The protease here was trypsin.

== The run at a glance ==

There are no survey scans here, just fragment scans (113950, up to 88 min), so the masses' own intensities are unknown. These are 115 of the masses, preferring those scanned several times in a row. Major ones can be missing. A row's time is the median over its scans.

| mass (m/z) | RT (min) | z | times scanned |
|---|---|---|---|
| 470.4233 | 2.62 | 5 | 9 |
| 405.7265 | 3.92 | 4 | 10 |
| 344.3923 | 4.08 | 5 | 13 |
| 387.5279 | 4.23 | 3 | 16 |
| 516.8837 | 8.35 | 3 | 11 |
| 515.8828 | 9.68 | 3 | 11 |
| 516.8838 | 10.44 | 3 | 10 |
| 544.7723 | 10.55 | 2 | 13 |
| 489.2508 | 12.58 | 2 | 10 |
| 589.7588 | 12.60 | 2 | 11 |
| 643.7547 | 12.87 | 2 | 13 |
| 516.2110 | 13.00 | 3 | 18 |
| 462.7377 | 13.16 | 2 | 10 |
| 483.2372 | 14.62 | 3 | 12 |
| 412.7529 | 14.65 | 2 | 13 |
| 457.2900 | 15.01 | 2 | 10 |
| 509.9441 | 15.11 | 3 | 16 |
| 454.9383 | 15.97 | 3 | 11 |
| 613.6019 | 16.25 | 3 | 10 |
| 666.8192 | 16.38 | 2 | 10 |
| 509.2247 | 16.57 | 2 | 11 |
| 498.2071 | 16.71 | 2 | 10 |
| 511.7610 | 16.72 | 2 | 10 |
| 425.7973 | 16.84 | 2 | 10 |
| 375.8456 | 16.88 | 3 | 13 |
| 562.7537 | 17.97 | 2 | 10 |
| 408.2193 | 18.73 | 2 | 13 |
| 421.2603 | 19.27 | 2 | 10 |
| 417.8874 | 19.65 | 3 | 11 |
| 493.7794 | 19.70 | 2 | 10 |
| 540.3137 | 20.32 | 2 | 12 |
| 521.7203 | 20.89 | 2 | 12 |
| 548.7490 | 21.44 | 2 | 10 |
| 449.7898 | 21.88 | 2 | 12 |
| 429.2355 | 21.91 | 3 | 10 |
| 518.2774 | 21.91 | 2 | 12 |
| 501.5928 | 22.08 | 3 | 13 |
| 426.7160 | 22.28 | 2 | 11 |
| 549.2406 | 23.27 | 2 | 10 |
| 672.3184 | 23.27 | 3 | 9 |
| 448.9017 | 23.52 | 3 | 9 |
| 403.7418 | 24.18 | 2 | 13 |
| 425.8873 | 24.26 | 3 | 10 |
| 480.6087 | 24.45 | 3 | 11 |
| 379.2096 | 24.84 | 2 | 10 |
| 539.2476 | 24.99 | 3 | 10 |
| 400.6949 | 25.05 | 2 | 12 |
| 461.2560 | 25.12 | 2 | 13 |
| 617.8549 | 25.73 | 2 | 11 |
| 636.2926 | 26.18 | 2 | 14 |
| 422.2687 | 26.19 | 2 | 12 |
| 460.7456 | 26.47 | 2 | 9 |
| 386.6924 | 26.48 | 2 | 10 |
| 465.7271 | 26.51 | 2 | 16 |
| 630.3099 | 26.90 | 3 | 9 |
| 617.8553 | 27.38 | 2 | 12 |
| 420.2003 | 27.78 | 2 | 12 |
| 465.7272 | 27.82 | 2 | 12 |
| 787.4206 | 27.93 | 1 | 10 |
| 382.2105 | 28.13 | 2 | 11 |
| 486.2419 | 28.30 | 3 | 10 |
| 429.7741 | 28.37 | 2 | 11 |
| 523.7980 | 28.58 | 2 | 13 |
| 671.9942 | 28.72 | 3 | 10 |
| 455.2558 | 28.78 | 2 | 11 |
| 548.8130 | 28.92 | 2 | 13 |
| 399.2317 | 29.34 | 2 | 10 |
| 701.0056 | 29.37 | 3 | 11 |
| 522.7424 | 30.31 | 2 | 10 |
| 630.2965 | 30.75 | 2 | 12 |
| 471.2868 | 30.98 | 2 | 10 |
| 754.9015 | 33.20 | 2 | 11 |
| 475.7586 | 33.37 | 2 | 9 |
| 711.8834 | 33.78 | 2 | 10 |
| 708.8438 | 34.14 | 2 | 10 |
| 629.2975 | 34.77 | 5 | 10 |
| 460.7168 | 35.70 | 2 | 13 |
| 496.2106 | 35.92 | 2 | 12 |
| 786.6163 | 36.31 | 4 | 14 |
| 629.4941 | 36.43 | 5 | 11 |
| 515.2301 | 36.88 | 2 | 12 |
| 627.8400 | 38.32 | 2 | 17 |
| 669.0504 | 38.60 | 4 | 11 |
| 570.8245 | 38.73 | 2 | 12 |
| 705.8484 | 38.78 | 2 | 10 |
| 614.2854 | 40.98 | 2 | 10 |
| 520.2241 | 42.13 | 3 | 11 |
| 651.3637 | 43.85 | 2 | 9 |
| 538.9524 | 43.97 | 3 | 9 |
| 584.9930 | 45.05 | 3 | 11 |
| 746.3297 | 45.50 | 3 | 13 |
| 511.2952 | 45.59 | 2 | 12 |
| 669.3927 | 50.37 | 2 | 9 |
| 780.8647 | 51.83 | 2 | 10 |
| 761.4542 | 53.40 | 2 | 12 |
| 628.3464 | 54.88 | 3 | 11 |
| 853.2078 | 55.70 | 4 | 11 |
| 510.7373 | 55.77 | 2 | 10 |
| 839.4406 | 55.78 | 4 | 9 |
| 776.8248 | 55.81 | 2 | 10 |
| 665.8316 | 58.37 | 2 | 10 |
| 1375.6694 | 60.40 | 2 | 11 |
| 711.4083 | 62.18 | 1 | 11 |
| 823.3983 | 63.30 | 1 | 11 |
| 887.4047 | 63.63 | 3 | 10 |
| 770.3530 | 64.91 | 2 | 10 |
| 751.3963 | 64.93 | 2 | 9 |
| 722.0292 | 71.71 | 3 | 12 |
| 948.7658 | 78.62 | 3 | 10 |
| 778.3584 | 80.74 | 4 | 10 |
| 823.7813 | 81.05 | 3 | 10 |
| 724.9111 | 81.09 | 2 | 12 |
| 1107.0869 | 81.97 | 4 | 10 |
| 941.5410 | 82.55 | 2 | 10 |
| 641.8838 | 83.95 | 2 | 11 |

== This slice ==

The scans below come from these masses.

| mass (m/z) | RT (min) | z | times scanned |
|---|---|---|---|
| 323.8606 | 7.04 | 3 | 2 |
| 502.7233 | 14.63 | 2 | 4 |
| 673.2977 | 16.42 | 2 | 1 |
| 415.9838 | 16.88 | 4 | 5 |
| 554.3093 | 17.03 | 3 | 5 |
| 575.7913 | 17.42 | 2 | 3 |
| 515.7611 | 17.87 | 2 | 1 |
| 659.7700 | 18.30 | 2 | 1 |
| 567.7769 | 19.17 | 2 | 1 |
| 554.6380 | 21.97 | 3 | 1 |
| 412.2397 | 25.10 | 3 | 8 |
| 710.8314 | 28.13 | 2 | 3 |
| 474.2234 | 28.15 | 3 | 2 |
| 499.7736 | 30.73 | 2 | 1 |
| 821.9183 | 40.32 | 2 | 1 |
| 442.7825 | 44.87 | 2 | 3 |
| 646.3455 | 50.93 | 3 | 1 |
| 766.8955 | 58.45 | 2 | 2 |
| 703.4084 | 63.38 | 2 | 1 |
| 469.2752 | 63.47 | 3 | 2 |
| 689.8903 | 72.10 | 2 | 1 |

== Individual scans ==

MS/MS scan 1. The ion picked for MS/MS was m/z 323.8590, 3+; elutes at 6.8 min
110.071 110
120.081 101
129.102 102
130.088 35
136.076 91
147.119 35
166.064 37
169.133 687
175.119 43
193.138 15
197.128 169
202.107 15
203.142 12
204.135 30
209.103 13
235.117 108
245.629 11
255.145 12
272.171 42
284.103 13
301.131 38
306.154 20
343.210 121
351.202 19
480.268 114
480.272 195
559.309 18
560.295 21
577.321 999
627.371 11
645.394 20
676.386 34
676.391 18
First choice: PVPVPHAPR
Probability: 99%
Interpreted peaks: 110.071 (Imm-H), 169.133 (a2), 175.119 (y1), 197.128 (b2), 209.103 (HA internal), 235.117 (PH internal), 255.145 (y2-NH3), 272.171 (y2), 306.154 (PHA internal), 343.210 (y3), 480.268 (y4), 560.295 (y5-NH3), 577.321 (y5), 676.391 (y6)

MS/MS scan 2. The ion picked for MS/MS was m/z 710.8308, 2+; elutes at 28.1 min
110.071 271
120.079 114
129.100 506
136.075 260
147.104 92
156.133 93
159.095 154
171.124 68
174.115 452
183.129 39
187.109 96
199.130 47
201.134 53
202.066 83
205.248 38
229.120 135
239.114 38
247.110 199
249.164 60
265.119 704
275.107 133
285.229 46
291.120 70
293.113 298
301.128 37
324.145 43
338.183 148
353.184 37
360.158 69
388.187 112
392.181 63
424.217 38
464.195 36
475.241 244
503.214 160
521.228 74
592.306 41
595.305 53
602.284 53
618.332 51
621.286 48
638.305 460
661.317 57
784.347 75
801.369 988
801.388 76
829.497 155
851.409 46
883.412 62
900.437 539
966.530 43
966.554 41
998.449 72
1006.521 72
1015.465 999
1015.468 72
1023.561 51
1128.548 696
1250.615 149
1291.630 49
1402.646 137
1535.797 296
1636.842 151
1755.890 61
First choice: EYLDVYYHYR
Probability: 99%
Interpreted peaks: 110.071 (Imm-H), 136.075 (Imm-Y), 229.120 (LD internal), 265.119 (a2), 293.113 (b2), 301.128 (YH internal), 338.183 (y2), 388.187 (b3-H2O), 392.181 (YLD internal), 464.195 (YYH internal), 475.241 (y3), 503.214 (b4-H2O), 521.228 (b4), 602.284 (b5-H2O), 638.305 (y4), 784.347 (y5-NH3), 801.369 (y5), 883.412 (y6-NH3), 900.437 (y6), 1015.465 (y7), 1128.548 (y8)

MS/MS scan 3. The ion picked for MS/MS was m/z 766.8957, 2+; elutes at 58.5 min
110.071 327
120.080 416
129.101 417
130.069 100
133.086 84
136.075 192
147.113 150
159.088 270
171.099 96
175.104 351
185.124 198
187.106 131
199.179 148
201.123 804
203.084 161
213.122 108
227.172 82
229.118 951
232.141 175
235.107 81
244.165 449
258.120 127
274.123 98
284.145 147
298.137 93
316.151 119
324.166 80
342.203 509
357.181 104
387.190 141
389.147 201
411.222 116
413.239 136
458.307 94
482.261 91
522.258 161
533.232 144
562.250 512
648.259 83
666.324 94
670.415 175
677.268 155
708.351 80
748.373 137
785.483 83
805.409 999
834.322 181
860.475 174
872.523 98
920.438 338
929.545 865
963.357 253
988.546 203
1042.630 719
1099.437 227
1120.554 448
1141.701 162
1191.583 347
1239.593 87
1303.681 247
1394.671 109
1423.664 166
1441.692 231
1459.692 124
First choice: DLLASLDPSVYDPK
Probability: 99%
Interpreted peaks: 129.101 (y1-H2O), 136.075 (Imm-Y), 147.113 (y1), 201.123 (a2), 229.118 (b2), 244.165 (y2), 298.137 (SLD-H2O internal), 316.151 (SLD internal), 342.203 (b3), 387.190 (ASLD internal), 413.239 (b4), 482.261 (b5-H2O), 522.258 (y4), 562.250 (PSVYD internal), 708.351 (y6), 805.409 (y7), 920.438 (y8), 1120.554 (y10), 1191.583 (y11)
Probable co-eluting peptide: MAADVLGSDLVLVAR (2+), giving 203.084 (b2), 274.123 (b3), 389.147 (b4), 458.307 (y4), 785.483 (y7), 872.523 (y8), 929.545 (y9), 1042.630 (y10), 1141.701 (y11)

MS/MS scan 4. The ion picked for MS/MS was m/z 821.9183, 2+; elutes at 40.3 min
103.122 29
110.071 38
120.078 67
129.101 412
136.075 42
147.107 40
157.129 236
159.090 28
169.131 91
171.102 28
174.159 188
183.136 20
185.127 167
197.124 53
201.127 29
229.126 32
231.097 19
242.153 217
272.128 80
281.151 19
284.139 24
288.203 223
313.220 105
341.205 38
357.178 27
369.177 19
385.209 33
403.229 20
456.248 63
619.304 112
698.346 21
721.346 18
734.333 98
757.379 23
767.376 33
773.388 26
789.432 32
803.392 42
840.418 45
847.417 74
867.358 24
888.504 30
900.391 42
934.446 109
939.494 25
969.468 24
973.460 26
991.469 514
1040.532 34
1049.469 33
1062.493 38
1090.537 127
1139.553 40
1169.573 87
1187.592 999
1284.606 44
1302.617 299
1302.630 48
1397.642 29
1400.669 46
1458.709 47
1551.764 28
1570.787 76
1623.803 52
First choice: unidentified

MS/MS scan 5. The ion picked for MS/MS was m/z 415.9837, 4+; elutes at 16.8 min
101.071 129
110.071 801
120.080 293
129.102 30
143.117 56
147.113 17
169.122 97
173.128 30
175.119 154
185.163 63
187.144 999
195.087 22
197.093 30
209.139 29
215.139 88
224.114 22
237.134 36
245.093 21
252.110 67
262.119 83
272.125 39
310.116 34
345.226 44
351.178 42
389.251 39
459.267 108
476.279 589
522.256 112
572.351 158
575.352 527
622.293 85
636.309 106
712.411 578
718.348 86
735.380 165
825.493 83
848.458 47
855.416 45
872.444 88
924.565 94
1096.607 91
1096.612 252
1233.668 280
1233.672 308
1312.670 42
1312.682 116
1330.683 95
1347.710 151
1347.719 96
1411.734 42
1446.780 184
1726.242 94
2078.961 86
First choice: TIVNHGDVLHVSTLR
Probability: 99%
Interpreted peaks: 110.071 (Imm-H), 175.119 (y1), 187.144 (a2), 195.087 (HG internal), 209.139 (HV-CO internal), 215.139 (b2), 224.114 (NH-CO internal), 237.134 (HV internal), 252.110 (NH internal), 272.125 (GDV internal), 310.116 (HGD internal), 351.178 (VNH internal), 389.251 (y3), 476.279 (y4), 575.352 (y5), 712.411 (y6), 825.493 (y7), 924.565 (y8), 1096.612 (y10), 1233.668 (y11), 1330.683 (y12-NH3), 1347.710 (y12), 1446.780 (y13)

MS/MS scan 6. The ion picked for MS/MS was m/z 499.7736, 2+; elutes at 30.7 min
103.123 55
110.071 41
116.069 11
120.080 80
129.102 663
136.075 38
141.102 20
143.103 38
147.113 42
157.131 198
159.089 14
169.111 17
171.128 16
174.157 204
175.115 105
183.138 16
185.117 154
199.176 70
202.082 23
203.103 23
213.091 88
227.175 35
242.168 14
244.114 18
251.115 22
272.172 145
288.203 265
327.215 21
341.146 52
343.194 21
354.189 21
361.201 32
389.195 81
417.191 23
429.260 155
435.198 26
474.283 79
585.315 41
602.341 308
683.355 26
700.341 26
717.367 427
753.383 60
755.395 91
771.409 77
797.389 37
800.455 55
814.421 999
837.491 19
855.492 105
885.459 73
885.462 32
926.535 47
First choice: IAPDQWIR
Probability: 99%
Interpreted peaks: 157.131 (a2), 288.203 (y2), 341.146 (PDQ internal), 474.283 (y3), 585.315 (y4-NH3), 602.341 (y4), 700.341 (y5-NH3), 717.367 (y5), 797.389 (y6-NH3), 814.421 (y6), 885.459 (y7)

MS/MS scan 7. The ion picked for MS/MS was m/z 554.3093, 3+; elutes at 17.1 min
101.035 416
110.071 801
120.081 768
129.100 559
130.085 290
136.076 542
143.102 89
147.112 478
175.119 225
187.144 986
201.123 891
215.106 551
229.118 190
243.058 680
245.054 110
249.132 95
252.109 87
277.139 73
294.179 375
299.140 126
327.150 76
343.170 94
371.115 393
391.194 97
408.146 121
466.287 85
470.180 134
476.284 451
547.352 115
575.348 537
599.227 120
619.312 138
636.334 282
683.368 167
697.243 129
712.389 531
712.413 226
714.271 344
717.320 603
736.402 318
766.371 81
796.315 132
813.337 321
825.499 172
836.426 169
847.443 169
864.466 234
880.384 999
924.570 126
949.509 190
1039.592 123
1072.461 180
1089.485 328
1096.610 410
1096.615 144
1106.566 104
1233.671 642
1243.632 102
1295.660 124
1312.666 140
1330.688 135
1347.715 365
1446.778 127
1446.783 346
The same neutral mass as scan 5, in a different charge state and at about the same time. Recurring here: that scan's y5, y6, y7, y8, y10, y11, y12 and y13.
First choice: TIVNHGDVLHVSTLR
Probability: 99%
Interpreted peaks: 110.071 (Imm-H), 175.119 (y1), 187.144 (a2), 476.284 (y4), 575.348 (y5), 712.413 (y6), 825.499 (y7), 836.426 (b8), 924.570 (y8), 949.509 (b9), 1039.592 (y9), 1096.610 (y10), 1233.671 (y11), 1330.688 (y12-NH3), 1347.715 (y12), 1446.783 (y13)

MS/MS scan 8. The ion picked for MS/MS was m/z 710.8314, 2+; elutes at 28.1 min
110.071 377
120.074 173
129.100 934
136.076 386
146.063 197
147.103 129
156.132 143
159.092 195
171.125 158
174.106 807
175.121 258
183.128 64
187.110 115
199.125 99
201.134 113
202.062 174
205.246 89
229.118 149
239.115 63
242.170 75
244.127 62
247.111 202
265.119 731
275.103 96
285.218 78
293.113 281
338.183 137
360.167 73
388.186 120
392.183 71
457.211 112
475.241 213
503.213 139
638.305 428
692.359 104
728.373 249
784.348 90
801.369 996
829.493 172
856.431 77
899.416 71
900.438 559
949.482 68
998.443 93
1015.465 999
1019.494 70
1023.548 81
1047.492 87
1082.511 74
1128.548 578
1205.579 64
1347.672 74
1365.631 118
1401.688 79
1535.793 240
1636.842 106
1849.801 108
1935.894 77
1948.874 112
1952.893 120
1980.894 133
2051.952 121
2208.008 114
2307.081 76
The same precursor as scan 2 and at about the same time. Shared peaks include scan 2's b2, y2, y3, y4, y5, y6, y7 and y8.
First choice: EYLDVYYHYR
Probability: 99%
Interpreted peaks: 110.071 (Imm-H), 136.076 (Imm-Y), 175.121 (y1), 229.118 (LD internal), 265.119 (a2), 275.103 (b2-H2O), 293.113 (b2), 338.183 (y2), 388.186 (b3-H2O), 392.183 (YLD internal), 475.241 (y3), 503.213 (b4-H2O), 638.305 (y4), 784.348 (y5-NH3), 801.369 (y5), 900.438 (y6), 998.443 (y7-NH3), 1015.465 (y7), 1128.548 (y8)

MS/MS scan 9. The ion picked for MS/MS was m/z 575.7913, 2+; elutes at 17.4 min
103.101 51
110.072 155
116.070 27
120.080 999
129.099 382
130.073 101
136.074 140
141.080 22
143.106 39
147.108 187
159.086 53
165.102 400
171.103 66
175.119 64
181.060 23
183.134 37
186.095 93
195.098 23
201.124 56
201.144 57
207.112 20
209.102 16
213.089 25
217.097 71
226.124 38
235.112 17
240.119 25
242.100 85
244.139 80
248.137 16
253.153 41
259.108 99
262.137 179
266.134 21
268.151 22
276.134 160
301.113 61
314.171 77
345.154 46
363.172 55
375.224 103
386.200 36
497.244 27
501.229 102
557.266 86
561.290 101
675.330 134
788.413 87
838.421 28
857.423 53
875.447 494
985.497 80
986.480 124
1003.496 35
First choice: FQSLNADIN(deam)K
Probability: 99%
Interpreted peaks: 120.080 (Imm-F), 201.124 (SL internal), 248.137 (a2), 259.108 (b2-NH3), 262.137 (y2), 276.134 (b2), 301.113 (NAD internal), 345.154 (b3-H2O), 375.224 (y3), 386.200 (y7-NH3²⁺), 561.290 (y5), 675.330 (y6), 788.413 (y7), 875.447 (y8), 985.497 (y9-H2O), 986.480 (y9-NH3), 1003.496 (y9)

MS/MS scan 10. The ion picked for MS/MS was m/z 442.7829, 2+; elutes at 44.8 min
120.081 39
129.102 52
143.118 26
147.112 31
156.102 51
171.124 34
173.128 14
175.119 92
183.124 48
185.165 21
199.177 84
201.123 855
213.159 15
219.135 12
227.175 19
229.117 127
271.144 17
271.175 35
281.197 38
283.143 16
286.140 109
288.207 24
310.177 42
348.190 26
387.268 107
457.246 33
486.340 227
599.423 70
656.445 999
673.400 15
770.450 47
First choice: EVGLVVLR
Probability: 99%
Interpreted peaks: 175.119 (y1), 185.165 (LV-CO internal), 201.123 (a2), 213.159 (LV internal), 229.117 (b2), 271.175 (y2-NH3), 286.140 (b3), 288.207 (y2), 387.268 (y3), 486.340 (y4), 599.423 (y5), 656.445 (y6)

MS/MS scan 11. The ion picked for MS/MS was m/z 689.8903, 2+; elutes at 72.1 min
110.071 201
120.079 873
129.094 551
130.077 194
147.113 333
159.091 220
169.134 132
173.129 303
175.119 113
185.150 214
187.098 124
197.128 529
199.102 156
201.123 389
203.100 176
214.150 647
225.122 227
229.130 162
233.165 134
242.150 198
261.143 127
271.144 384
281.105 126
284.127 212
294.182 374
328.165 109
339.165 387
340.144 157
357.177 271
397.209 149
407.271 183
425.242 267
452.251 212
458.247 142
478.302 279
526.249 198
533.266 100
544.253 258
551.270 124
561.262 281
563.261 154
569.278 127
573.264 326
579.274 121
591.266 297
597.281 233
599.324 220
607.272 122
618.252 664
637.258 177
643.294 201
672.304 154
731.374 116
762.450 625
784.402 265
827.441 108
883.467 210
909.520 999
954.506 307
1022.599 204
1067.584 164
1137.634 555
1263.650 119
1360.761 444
First choice: QLDIFANVALFK
Probability: 99%
Interpreted peaks: 120.079 (Imm-F), 147.113 (y1), 225.122 (b2-NH3), 242.150 (b2), 294.182 (y2), 339.165 (b3-H2O), 357.177 (b3), 452.251 (b4-H2O), 478.302 (y4), 599.324 (b5-H2O), 762.450 (y7), 784.402 (b7-H2O), 883.467 (b8-H2O), 909.520 (y8), 954.506 (b9-H2O), 1022.599 (y9), 1067.584 (b10-H2O), 1137.634 (y10)

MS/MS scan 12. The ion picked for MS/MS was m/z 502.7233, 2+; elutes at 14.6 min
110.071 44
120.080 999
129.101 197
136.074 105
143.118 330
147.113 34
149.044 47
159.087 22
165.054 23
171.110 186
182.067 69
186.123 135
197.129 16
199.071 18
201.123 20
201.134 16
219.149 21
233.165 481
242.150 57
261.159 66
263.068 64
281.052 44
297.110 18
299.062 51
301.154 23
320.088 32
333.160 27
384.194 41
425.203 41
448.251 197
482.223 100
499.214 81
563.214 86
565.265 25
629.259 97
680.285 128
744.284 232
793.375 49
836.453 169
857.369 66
First choice: FLDM(ox)GKDY
Probability: 99%
Interpreted peaks: 120.080 (Imm-F), 136.074 (Imm-Y), 186.123 (GK internal), 233.165 (a2), 261.159 (b2), 263.068 (DM(ox) internal), 297.110 (y2), 320.088 (DM(ox)G internal), 333.160 (M(ox)GK internal), 425.203 (y3), 482.223 (y4), 565.265 (y5-CH4SO), 629.259 (y5), 680.285 (y6-CH4SO), 744.284 (y6), 793.375 (y7-CH4SO), 857.369 (y7)

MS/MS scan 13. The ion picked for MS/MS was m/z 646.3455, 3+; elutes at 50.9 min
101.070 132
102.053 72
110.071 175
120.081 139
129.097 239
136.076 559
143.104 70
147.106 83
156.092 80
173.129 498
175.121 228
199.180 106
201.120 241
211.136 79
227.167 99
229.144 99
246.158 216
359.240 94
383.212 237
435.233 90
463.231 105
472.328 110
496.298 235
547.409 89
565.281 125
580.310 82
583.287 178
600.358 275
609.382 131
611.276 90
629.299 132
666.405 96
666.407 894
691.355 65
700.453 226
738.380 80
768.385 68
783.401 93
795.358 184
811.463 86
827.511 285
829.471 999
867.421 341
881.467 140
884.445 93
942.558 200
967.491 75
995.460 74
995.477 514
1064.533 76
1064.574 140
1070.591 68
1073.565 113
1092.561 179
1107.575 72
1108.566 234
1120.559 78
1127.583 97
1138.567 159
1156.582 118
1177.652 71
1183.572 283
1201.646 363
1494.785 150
First choice: SIIEHSAEQLYGLIHAR
Probability: 99%
Interpreted peaks: 101.070 (Imm-Q), 110.071 (Imm-H), 136.076 (Imm-Y), 173.129 (a2), 175.121 (y1), 201.120 (b2), 246.158 (y2), 383.212 (y3), 496.298 (y4), 580.310 (b5), 609.382 (y5), 666.405 (y6), 738.380 (b7), 829.471 (y7), 867.421 (b8), 942.558 (y8), 967.491 (a9), 995.477 (b9), 1070.591 (y9), 1108.566 (b10), 1494.785 (y13)

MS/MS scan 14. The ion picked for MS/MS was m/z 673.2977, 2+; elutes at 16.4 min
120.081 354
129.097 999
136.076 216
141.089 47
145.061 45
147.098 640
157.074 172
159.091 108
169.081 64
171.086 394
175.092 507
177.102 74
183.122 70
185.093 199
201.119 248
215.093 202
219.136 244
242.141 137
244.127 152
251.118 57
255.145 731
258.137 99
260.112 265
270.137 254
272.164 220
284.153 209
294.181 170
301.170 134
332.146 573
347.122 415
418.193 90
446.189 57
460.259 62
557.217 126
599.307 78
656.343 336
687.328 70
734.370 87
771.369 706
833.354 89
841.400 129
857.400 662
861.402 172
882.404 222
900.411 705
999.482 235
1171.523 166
First choice: SSGDVEN(deam)GAAYFK
Probability: 99%
Interpreted peaks: 120.081 (Imm-F), 136.076 (Imm-Y), 294.181 (y2), 347.122 (b4), 418.193 (a5), 446.189 (b5), 557.217 (b6-H2O), 656.343 (y6), 771.369 (y7), 882.404 (y8-H2O), 900.411 (y8), 999.482 (y9), 1171.523 (y11)

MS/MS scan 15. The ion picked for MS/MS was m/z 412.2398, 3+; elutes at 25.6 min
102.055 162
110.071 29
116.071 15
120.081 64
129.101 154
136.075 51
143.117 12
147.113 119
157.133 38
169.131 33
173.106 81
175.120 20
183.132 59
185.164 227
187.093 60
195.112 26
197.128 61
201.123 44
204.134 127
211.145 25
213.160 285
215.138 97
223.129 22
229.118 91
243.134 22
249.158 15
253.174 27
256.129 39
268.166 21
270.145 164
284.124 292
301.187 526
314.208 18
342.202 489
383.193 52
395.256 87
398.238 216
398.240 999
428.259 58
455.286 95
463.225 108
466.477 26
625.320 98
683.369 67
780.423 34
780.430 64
First choice: IVEIPGEVPPGK
Probability: 99%
Interpreted peaks: 102.055 (Imm-E), 129.101 (y1-H2O), 147.113 (y1), 185.164 (a2), 195.112 (PP internal), 197.128 (VP internal), 201.123 (VE-CO internal), 204.134 (y2), 211.145 (IP internal), 213.160 (b2), 215.138 (EI-CO internal), 229.118 (VE internal), 243.134 (EI internal), 249.158 (y5²⁺), 268.166 (IPG internal), 284.124 (PGE internal), 301.187 (y3), 314.208 (a3), 342.202 (b3), 383.193 (PGEV internal), 398.240 (y4), 455.286 (b4), 683.369 (y7), 780.423 (y8)

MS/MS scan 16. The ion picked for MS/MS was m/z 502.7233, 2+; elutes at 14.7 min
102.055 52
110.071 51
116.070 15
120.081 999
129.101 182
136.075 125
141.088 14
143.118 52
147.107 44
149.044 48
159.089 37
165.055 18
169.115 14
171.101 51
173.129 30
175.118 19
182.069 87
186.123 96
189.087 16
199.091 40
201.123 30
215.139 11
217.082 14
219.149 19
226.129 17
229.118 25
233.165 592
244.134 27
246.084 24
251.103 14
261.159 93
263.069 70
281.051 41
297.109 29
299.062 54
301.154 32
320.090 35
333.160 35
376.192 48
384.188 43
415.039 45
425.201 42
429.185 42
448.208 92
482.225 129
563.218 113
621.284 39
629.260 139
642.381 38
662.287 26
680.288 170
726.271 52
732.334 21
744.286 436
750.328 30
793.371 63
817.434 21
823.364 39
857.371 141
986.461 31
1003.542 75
The same precursor as scan 12 and at about the same time. The peaks in common include that scan's b2, y2, y3, y4, y5, y6 and y7.
First choice: FLDM(ox)GKDY
Probability: 99%
Interpreted peaks: 120.081 (Imm-F), 136.075 (Imm-Y), 186.123 (GK internal), 201.123 (LD-CO internal), 229.118 (LD internal), 233.165 (a2), 261.159 (b2), 263.069 (DM(ox) internal), 297.109 (y2), 320.090 (DM(ox)G internal), 333.160 (M(ox)GK internal), 376.192 (b3), 425.201 (y3), 429.185 (y7²⁺), 482.225 (y4), 629.260 (y5), 680.288 (y6-CH4SO), 726.271 (y6-H2O), 744.286 (y6), 793.371 (y7-CH4SO), 823.364 (b7), 857.371 (y7)

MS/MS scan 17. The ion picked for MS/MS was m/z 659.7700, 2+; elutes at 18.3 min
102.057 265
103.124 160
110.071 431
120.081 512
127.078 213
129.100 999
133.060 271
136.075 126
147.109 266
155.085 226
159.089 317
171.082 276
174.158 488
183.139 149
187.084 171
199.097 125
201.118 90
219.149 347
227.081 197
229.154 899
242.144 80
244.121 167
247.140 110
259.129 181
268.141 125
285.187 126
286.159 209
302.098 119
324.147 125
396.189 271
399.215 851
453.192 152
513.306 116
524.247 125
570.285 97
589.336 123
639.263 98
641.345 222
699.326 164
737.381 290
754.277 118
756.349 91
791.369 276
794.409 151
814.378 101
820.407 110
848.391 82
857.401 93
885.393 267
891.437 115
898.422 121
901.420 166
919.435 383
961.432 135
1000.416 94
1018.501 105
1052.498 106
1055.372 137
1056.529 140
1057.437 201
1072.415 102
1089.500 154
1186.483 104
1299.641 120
First choice: VFWHEGENGED
Probability: 80%
Interpreted peaks: 102.057 (Imm-E), 110.071 (Imm-H), 120.081 (Imm-F), 219.149 (a2), 302.098 (y3-H2O), 570.285 (b4), 699.326 (b5), 756.349 (b6), 857.401 (a7), 885.393 (b7), 1055.372 (y9-NH3)

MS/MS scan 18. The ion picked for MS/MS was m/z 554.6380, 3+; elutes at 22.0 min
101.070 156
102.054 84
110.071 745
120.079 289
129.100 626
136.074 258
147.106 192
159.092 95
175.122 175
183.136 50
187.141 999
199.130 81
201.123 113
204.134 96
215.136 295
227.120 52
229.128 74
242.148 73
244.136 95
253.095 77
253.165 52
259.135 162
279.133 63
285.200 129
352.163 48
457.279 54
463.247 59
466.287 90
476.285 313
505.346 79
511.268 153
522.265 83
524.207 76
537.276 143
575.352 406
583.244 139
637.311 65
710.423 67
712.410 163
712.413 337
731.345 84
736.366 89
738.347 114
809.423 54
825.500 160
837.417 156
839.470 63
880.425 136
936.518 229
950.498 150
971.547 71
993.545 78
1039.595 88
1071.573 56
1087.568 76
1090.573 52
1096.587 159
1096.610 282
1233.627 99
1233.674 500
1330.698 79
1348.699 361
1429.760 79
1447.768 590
Against scan 7, the neutral mass is about 0.99 Da heavier. Shared peaks include that scan's y1, y4, y5, y6, y7, y9, y10 and y11. Moved by the same mass: scan 7's b8 to 837.417, b9 to 950.498, y12 to 1348.699, y13 to 1447.768.
First choice: TIVN(deam)HGDVLHVSTLR
Probability: 95%
Interpreted peaks: 110.071 (Imm-H), 175.122 (y1), 187.141 (a2), 215.136 (b2), 253.095 (N(deam)H internal), 352.163 (VN(deam)H internal), 476.285 (y4), 575.352 (y5), 712.410 (y6), 738.347 (b7), 809.423 (a8), 825.500 (y7), 837.417 (b8), 950.498 (b9), 1039.595 (y9), 1087.568 (b10), 1096.610 (y10), 1233.674 (y11), 1330.698 (y12-H2O), 1348.699 (y12), 1429.760 (y13-H2O), 1447.768 (y13)

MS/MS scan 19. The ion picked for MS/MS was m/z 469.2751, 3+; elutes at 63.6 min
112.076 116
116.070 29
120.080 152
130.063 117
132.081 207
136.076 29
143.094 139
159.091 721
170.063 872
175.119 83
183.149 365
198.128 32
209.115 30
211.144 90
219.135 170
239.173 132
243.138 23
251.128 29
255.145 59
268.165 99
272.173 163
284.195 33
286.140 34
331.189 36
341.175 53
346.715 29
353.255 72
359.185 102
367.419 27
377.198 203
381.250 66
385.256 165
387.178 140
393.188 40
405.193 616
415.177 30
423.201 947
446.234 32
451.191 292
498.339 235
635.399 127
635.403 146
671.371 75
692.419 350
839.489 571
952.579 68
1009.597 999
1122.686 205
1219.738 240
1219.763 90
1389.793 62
First choice: WPIGLFGHLLPR
Probability: 99%
Interpreted peaks: 120.080 (Imm-F), 159.091 (Imm-W), 175.119 (y1), 183.149 (PI-CO internal), 211.144 (PI internal), 255.145 (y2-NH3), 268.165 (PIG internal), 272.173 (y2), 284.195 (IGL internal), 346.715 (y6²⁺), 381.250 (PIGL internal), 385.256 (y3), 498.339 (y4), 635.399 (y5), 692.419 (y6), 839.489 (y7), 952.579 (y8), 1009.597 (y9), 1122.686 (y10), 1219.738 (y11)

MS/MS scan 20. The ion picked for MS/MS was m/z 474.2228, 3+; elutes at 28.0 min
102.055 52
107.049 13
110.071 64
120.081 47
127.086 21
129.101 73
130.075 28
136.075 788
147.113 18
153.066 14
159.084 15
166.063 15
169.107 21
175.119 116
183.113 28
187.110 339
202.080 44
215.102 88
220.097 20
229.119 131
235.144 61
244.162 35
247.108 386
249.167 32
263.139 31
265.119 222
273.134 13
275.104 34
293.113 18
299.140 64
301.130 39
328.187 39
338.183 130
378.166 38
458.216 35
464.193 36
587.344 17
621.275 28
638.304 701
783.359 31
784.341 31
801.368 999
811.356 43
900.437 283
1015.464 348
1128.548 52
Same neutral mass as scan 2, in a different charge state and at about the same time. The peaks in common include that scan's b2, y2, y4, y5, y6, y7 and y8.
First choice: EYLDVYYHYR
Probability: 99%
Interpreted peaks: 102.055 (a1), 110.071 (Imm-H), 136.075 (Imm-Y), 175.119 (y1), 187.110 (DV-CO internal), 215.102 (DV internal), 229.119 (LD internal), 235.144 (VY-CO internal), 263.139 (VY internal), 265.119 (a2), 273.134 (YH-CO internal), 275.104 (b2-H2O), 293.113 (b2), 301.130 (YH internal), 328.187 (LDV internal), 338.183 (y2), 378.166 (DVY internal), 458.216 (y3-NH3), 464.193 (YYH internal), 621.275 (y4-NH3), 638.304 (y4), 783.359 (b6), 784.341 (y5-NH3), 801.368 (y5), 900.437 (y6), 1015.464 (y7), 1128.548 (y8)

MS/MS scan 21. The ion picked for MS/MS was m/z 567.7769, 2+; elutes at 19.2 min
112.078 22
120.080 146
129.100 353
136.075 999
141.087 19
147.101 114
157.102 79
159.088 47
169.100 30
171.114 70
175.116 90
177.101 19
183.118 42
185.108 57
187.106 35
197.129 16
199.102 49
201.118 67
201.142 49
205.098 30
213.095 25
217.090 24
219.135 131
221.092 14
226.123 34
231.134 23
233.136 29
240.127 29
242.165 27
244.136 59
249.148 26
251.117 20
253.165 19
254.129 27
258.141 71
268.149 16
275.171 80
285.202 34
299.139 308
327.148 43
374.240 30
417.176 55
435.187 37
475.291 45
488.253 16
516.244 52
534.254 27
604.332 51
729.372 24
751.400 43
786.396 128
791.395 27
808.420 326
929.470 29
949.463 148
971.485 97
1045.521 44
First choice: YYGFETVQK
Probability: 99%
Interpreted peaks: 120.080 (Imm-F), 136.075 (Imm-Y), 177.101 (GF-CO internal), 205.098 (GF internal), 221.092 (YG internal), 275.171 (y2), 299.139 (a2), 374.240 (y3), 435.187 (GFET internal), 475.291 (y4), 604.332 (y5), 751.400 (y6), 791.395 (y7-NH3), 808.420 (y7), 971.485 (y8)

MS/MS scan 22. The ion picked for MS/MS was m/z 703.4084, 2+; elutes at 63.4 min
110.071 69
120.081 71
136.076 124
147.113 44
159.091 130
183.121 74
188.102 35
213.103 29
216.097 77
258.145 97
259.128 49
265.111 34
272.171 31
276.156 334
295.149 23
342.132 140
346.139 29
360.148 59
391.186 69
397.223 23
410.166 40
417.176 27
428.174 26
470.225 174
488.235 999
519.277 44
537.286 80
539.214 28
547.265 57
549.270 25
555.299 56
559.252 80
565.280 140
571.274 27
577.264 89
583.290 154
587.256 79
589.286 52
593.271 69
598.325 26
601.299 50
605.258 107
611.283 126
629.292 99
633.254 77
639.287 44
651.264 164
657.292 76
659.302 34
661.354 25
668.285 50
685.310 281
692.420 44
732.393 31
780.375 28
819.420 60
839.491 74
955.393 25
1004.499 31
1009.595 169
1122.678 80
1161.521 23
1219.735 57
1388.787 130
Same neutral mass as scan 19, at another charge and at about the same time. Shared peaks include scan 19's y2, y6, y7, y9, y10 and y11.
First choice: WPIGLFGHLLPR
Probability: 90%
Interpreted peaks: 110.071 (Imm-H), 120.081 (Imm-F), 159.091 (Imm-W), 272.171 (y2), 397.223 (b3), 692.420 (y6), 839.491 (y7), 1009.595 (y9), 1122.678 (y10), 1219.735 (y11)

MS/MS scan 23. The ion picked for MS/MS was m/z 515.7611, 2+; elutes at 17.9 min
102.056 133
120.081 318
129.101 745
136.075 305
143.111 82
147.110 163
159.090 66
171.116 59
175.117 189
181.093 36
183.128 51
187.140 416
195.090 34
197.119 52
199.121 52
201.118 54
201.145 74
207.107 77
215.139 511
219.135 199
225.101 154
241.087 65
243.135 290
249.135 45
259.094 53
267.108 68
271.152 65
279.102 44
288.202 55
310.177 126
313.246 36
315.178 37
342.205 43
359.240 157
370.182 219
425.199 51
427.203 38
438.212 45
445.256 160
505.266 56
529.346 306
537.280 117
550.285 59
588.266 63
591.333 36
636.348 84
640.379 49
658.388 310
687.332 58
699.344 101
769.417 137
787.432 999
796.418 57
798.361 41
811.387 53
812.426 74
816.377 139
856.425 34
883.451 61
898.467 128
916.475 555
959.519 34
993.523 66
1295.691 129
First choice: TLEVYDYK
Probability: 90%
Interpreted peaks: 102.056 (Imm-E), 129.101 (y1-H2O), 136.075 (Imm-Y), 147.110 (y1), 215.139 (b2), 310.177 (y2), 425.199 (y3), 588.266 (y4), 687.332 (y5), 798.361 (y6-H2O), 816.377 (y6)

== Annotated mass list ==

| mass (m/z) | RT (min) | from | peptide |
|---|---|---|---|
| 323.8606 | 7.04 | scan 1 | PVPVPHAPR |
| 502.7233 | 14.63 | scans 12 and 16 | FLDM(ox)GKDY |
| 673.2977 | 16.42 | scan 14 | SSGDVEN(deam)GAAYFK |
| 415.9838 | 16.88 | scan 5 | TIVNHGDVLHVSTLR |
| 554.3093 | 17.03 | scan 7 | TIVNHGDVLHVSTLR |
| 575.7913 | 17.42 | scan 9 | FQSLNADIN(deam)K |
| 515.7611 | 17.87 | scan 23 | TLEVYDYK |
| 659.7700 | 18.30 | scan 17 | VFWHEGENGED (uncertain) |
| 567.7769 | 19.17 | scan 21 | YYGFETVQK |
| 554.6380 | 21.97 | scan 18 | TIVN(deam)HGDVLHVSTLR |
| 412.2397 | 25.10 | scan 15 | IVEIPGEVPPGK |
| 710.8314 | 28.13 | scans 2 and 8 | EYLDVYYHYR |
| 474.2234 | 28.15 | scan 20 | EYLDVYYHYR |
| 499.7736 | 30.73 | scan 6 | IAPDQWIR |
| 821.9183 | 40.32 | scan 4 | unknown |
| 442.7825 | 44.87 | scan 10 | EVGLVVLR |
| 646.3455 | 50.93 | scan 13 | SIIEHSAEQLYGLIHAR |
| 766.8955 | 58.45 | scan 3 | DLLASLDPSVYDPK |
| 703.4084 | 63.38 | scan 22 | WPIGLFGHLLPR |
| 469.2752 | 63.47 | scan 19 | WPIGLFGHLLPR |
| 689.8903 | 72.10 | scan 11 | QLDIFANVALFK |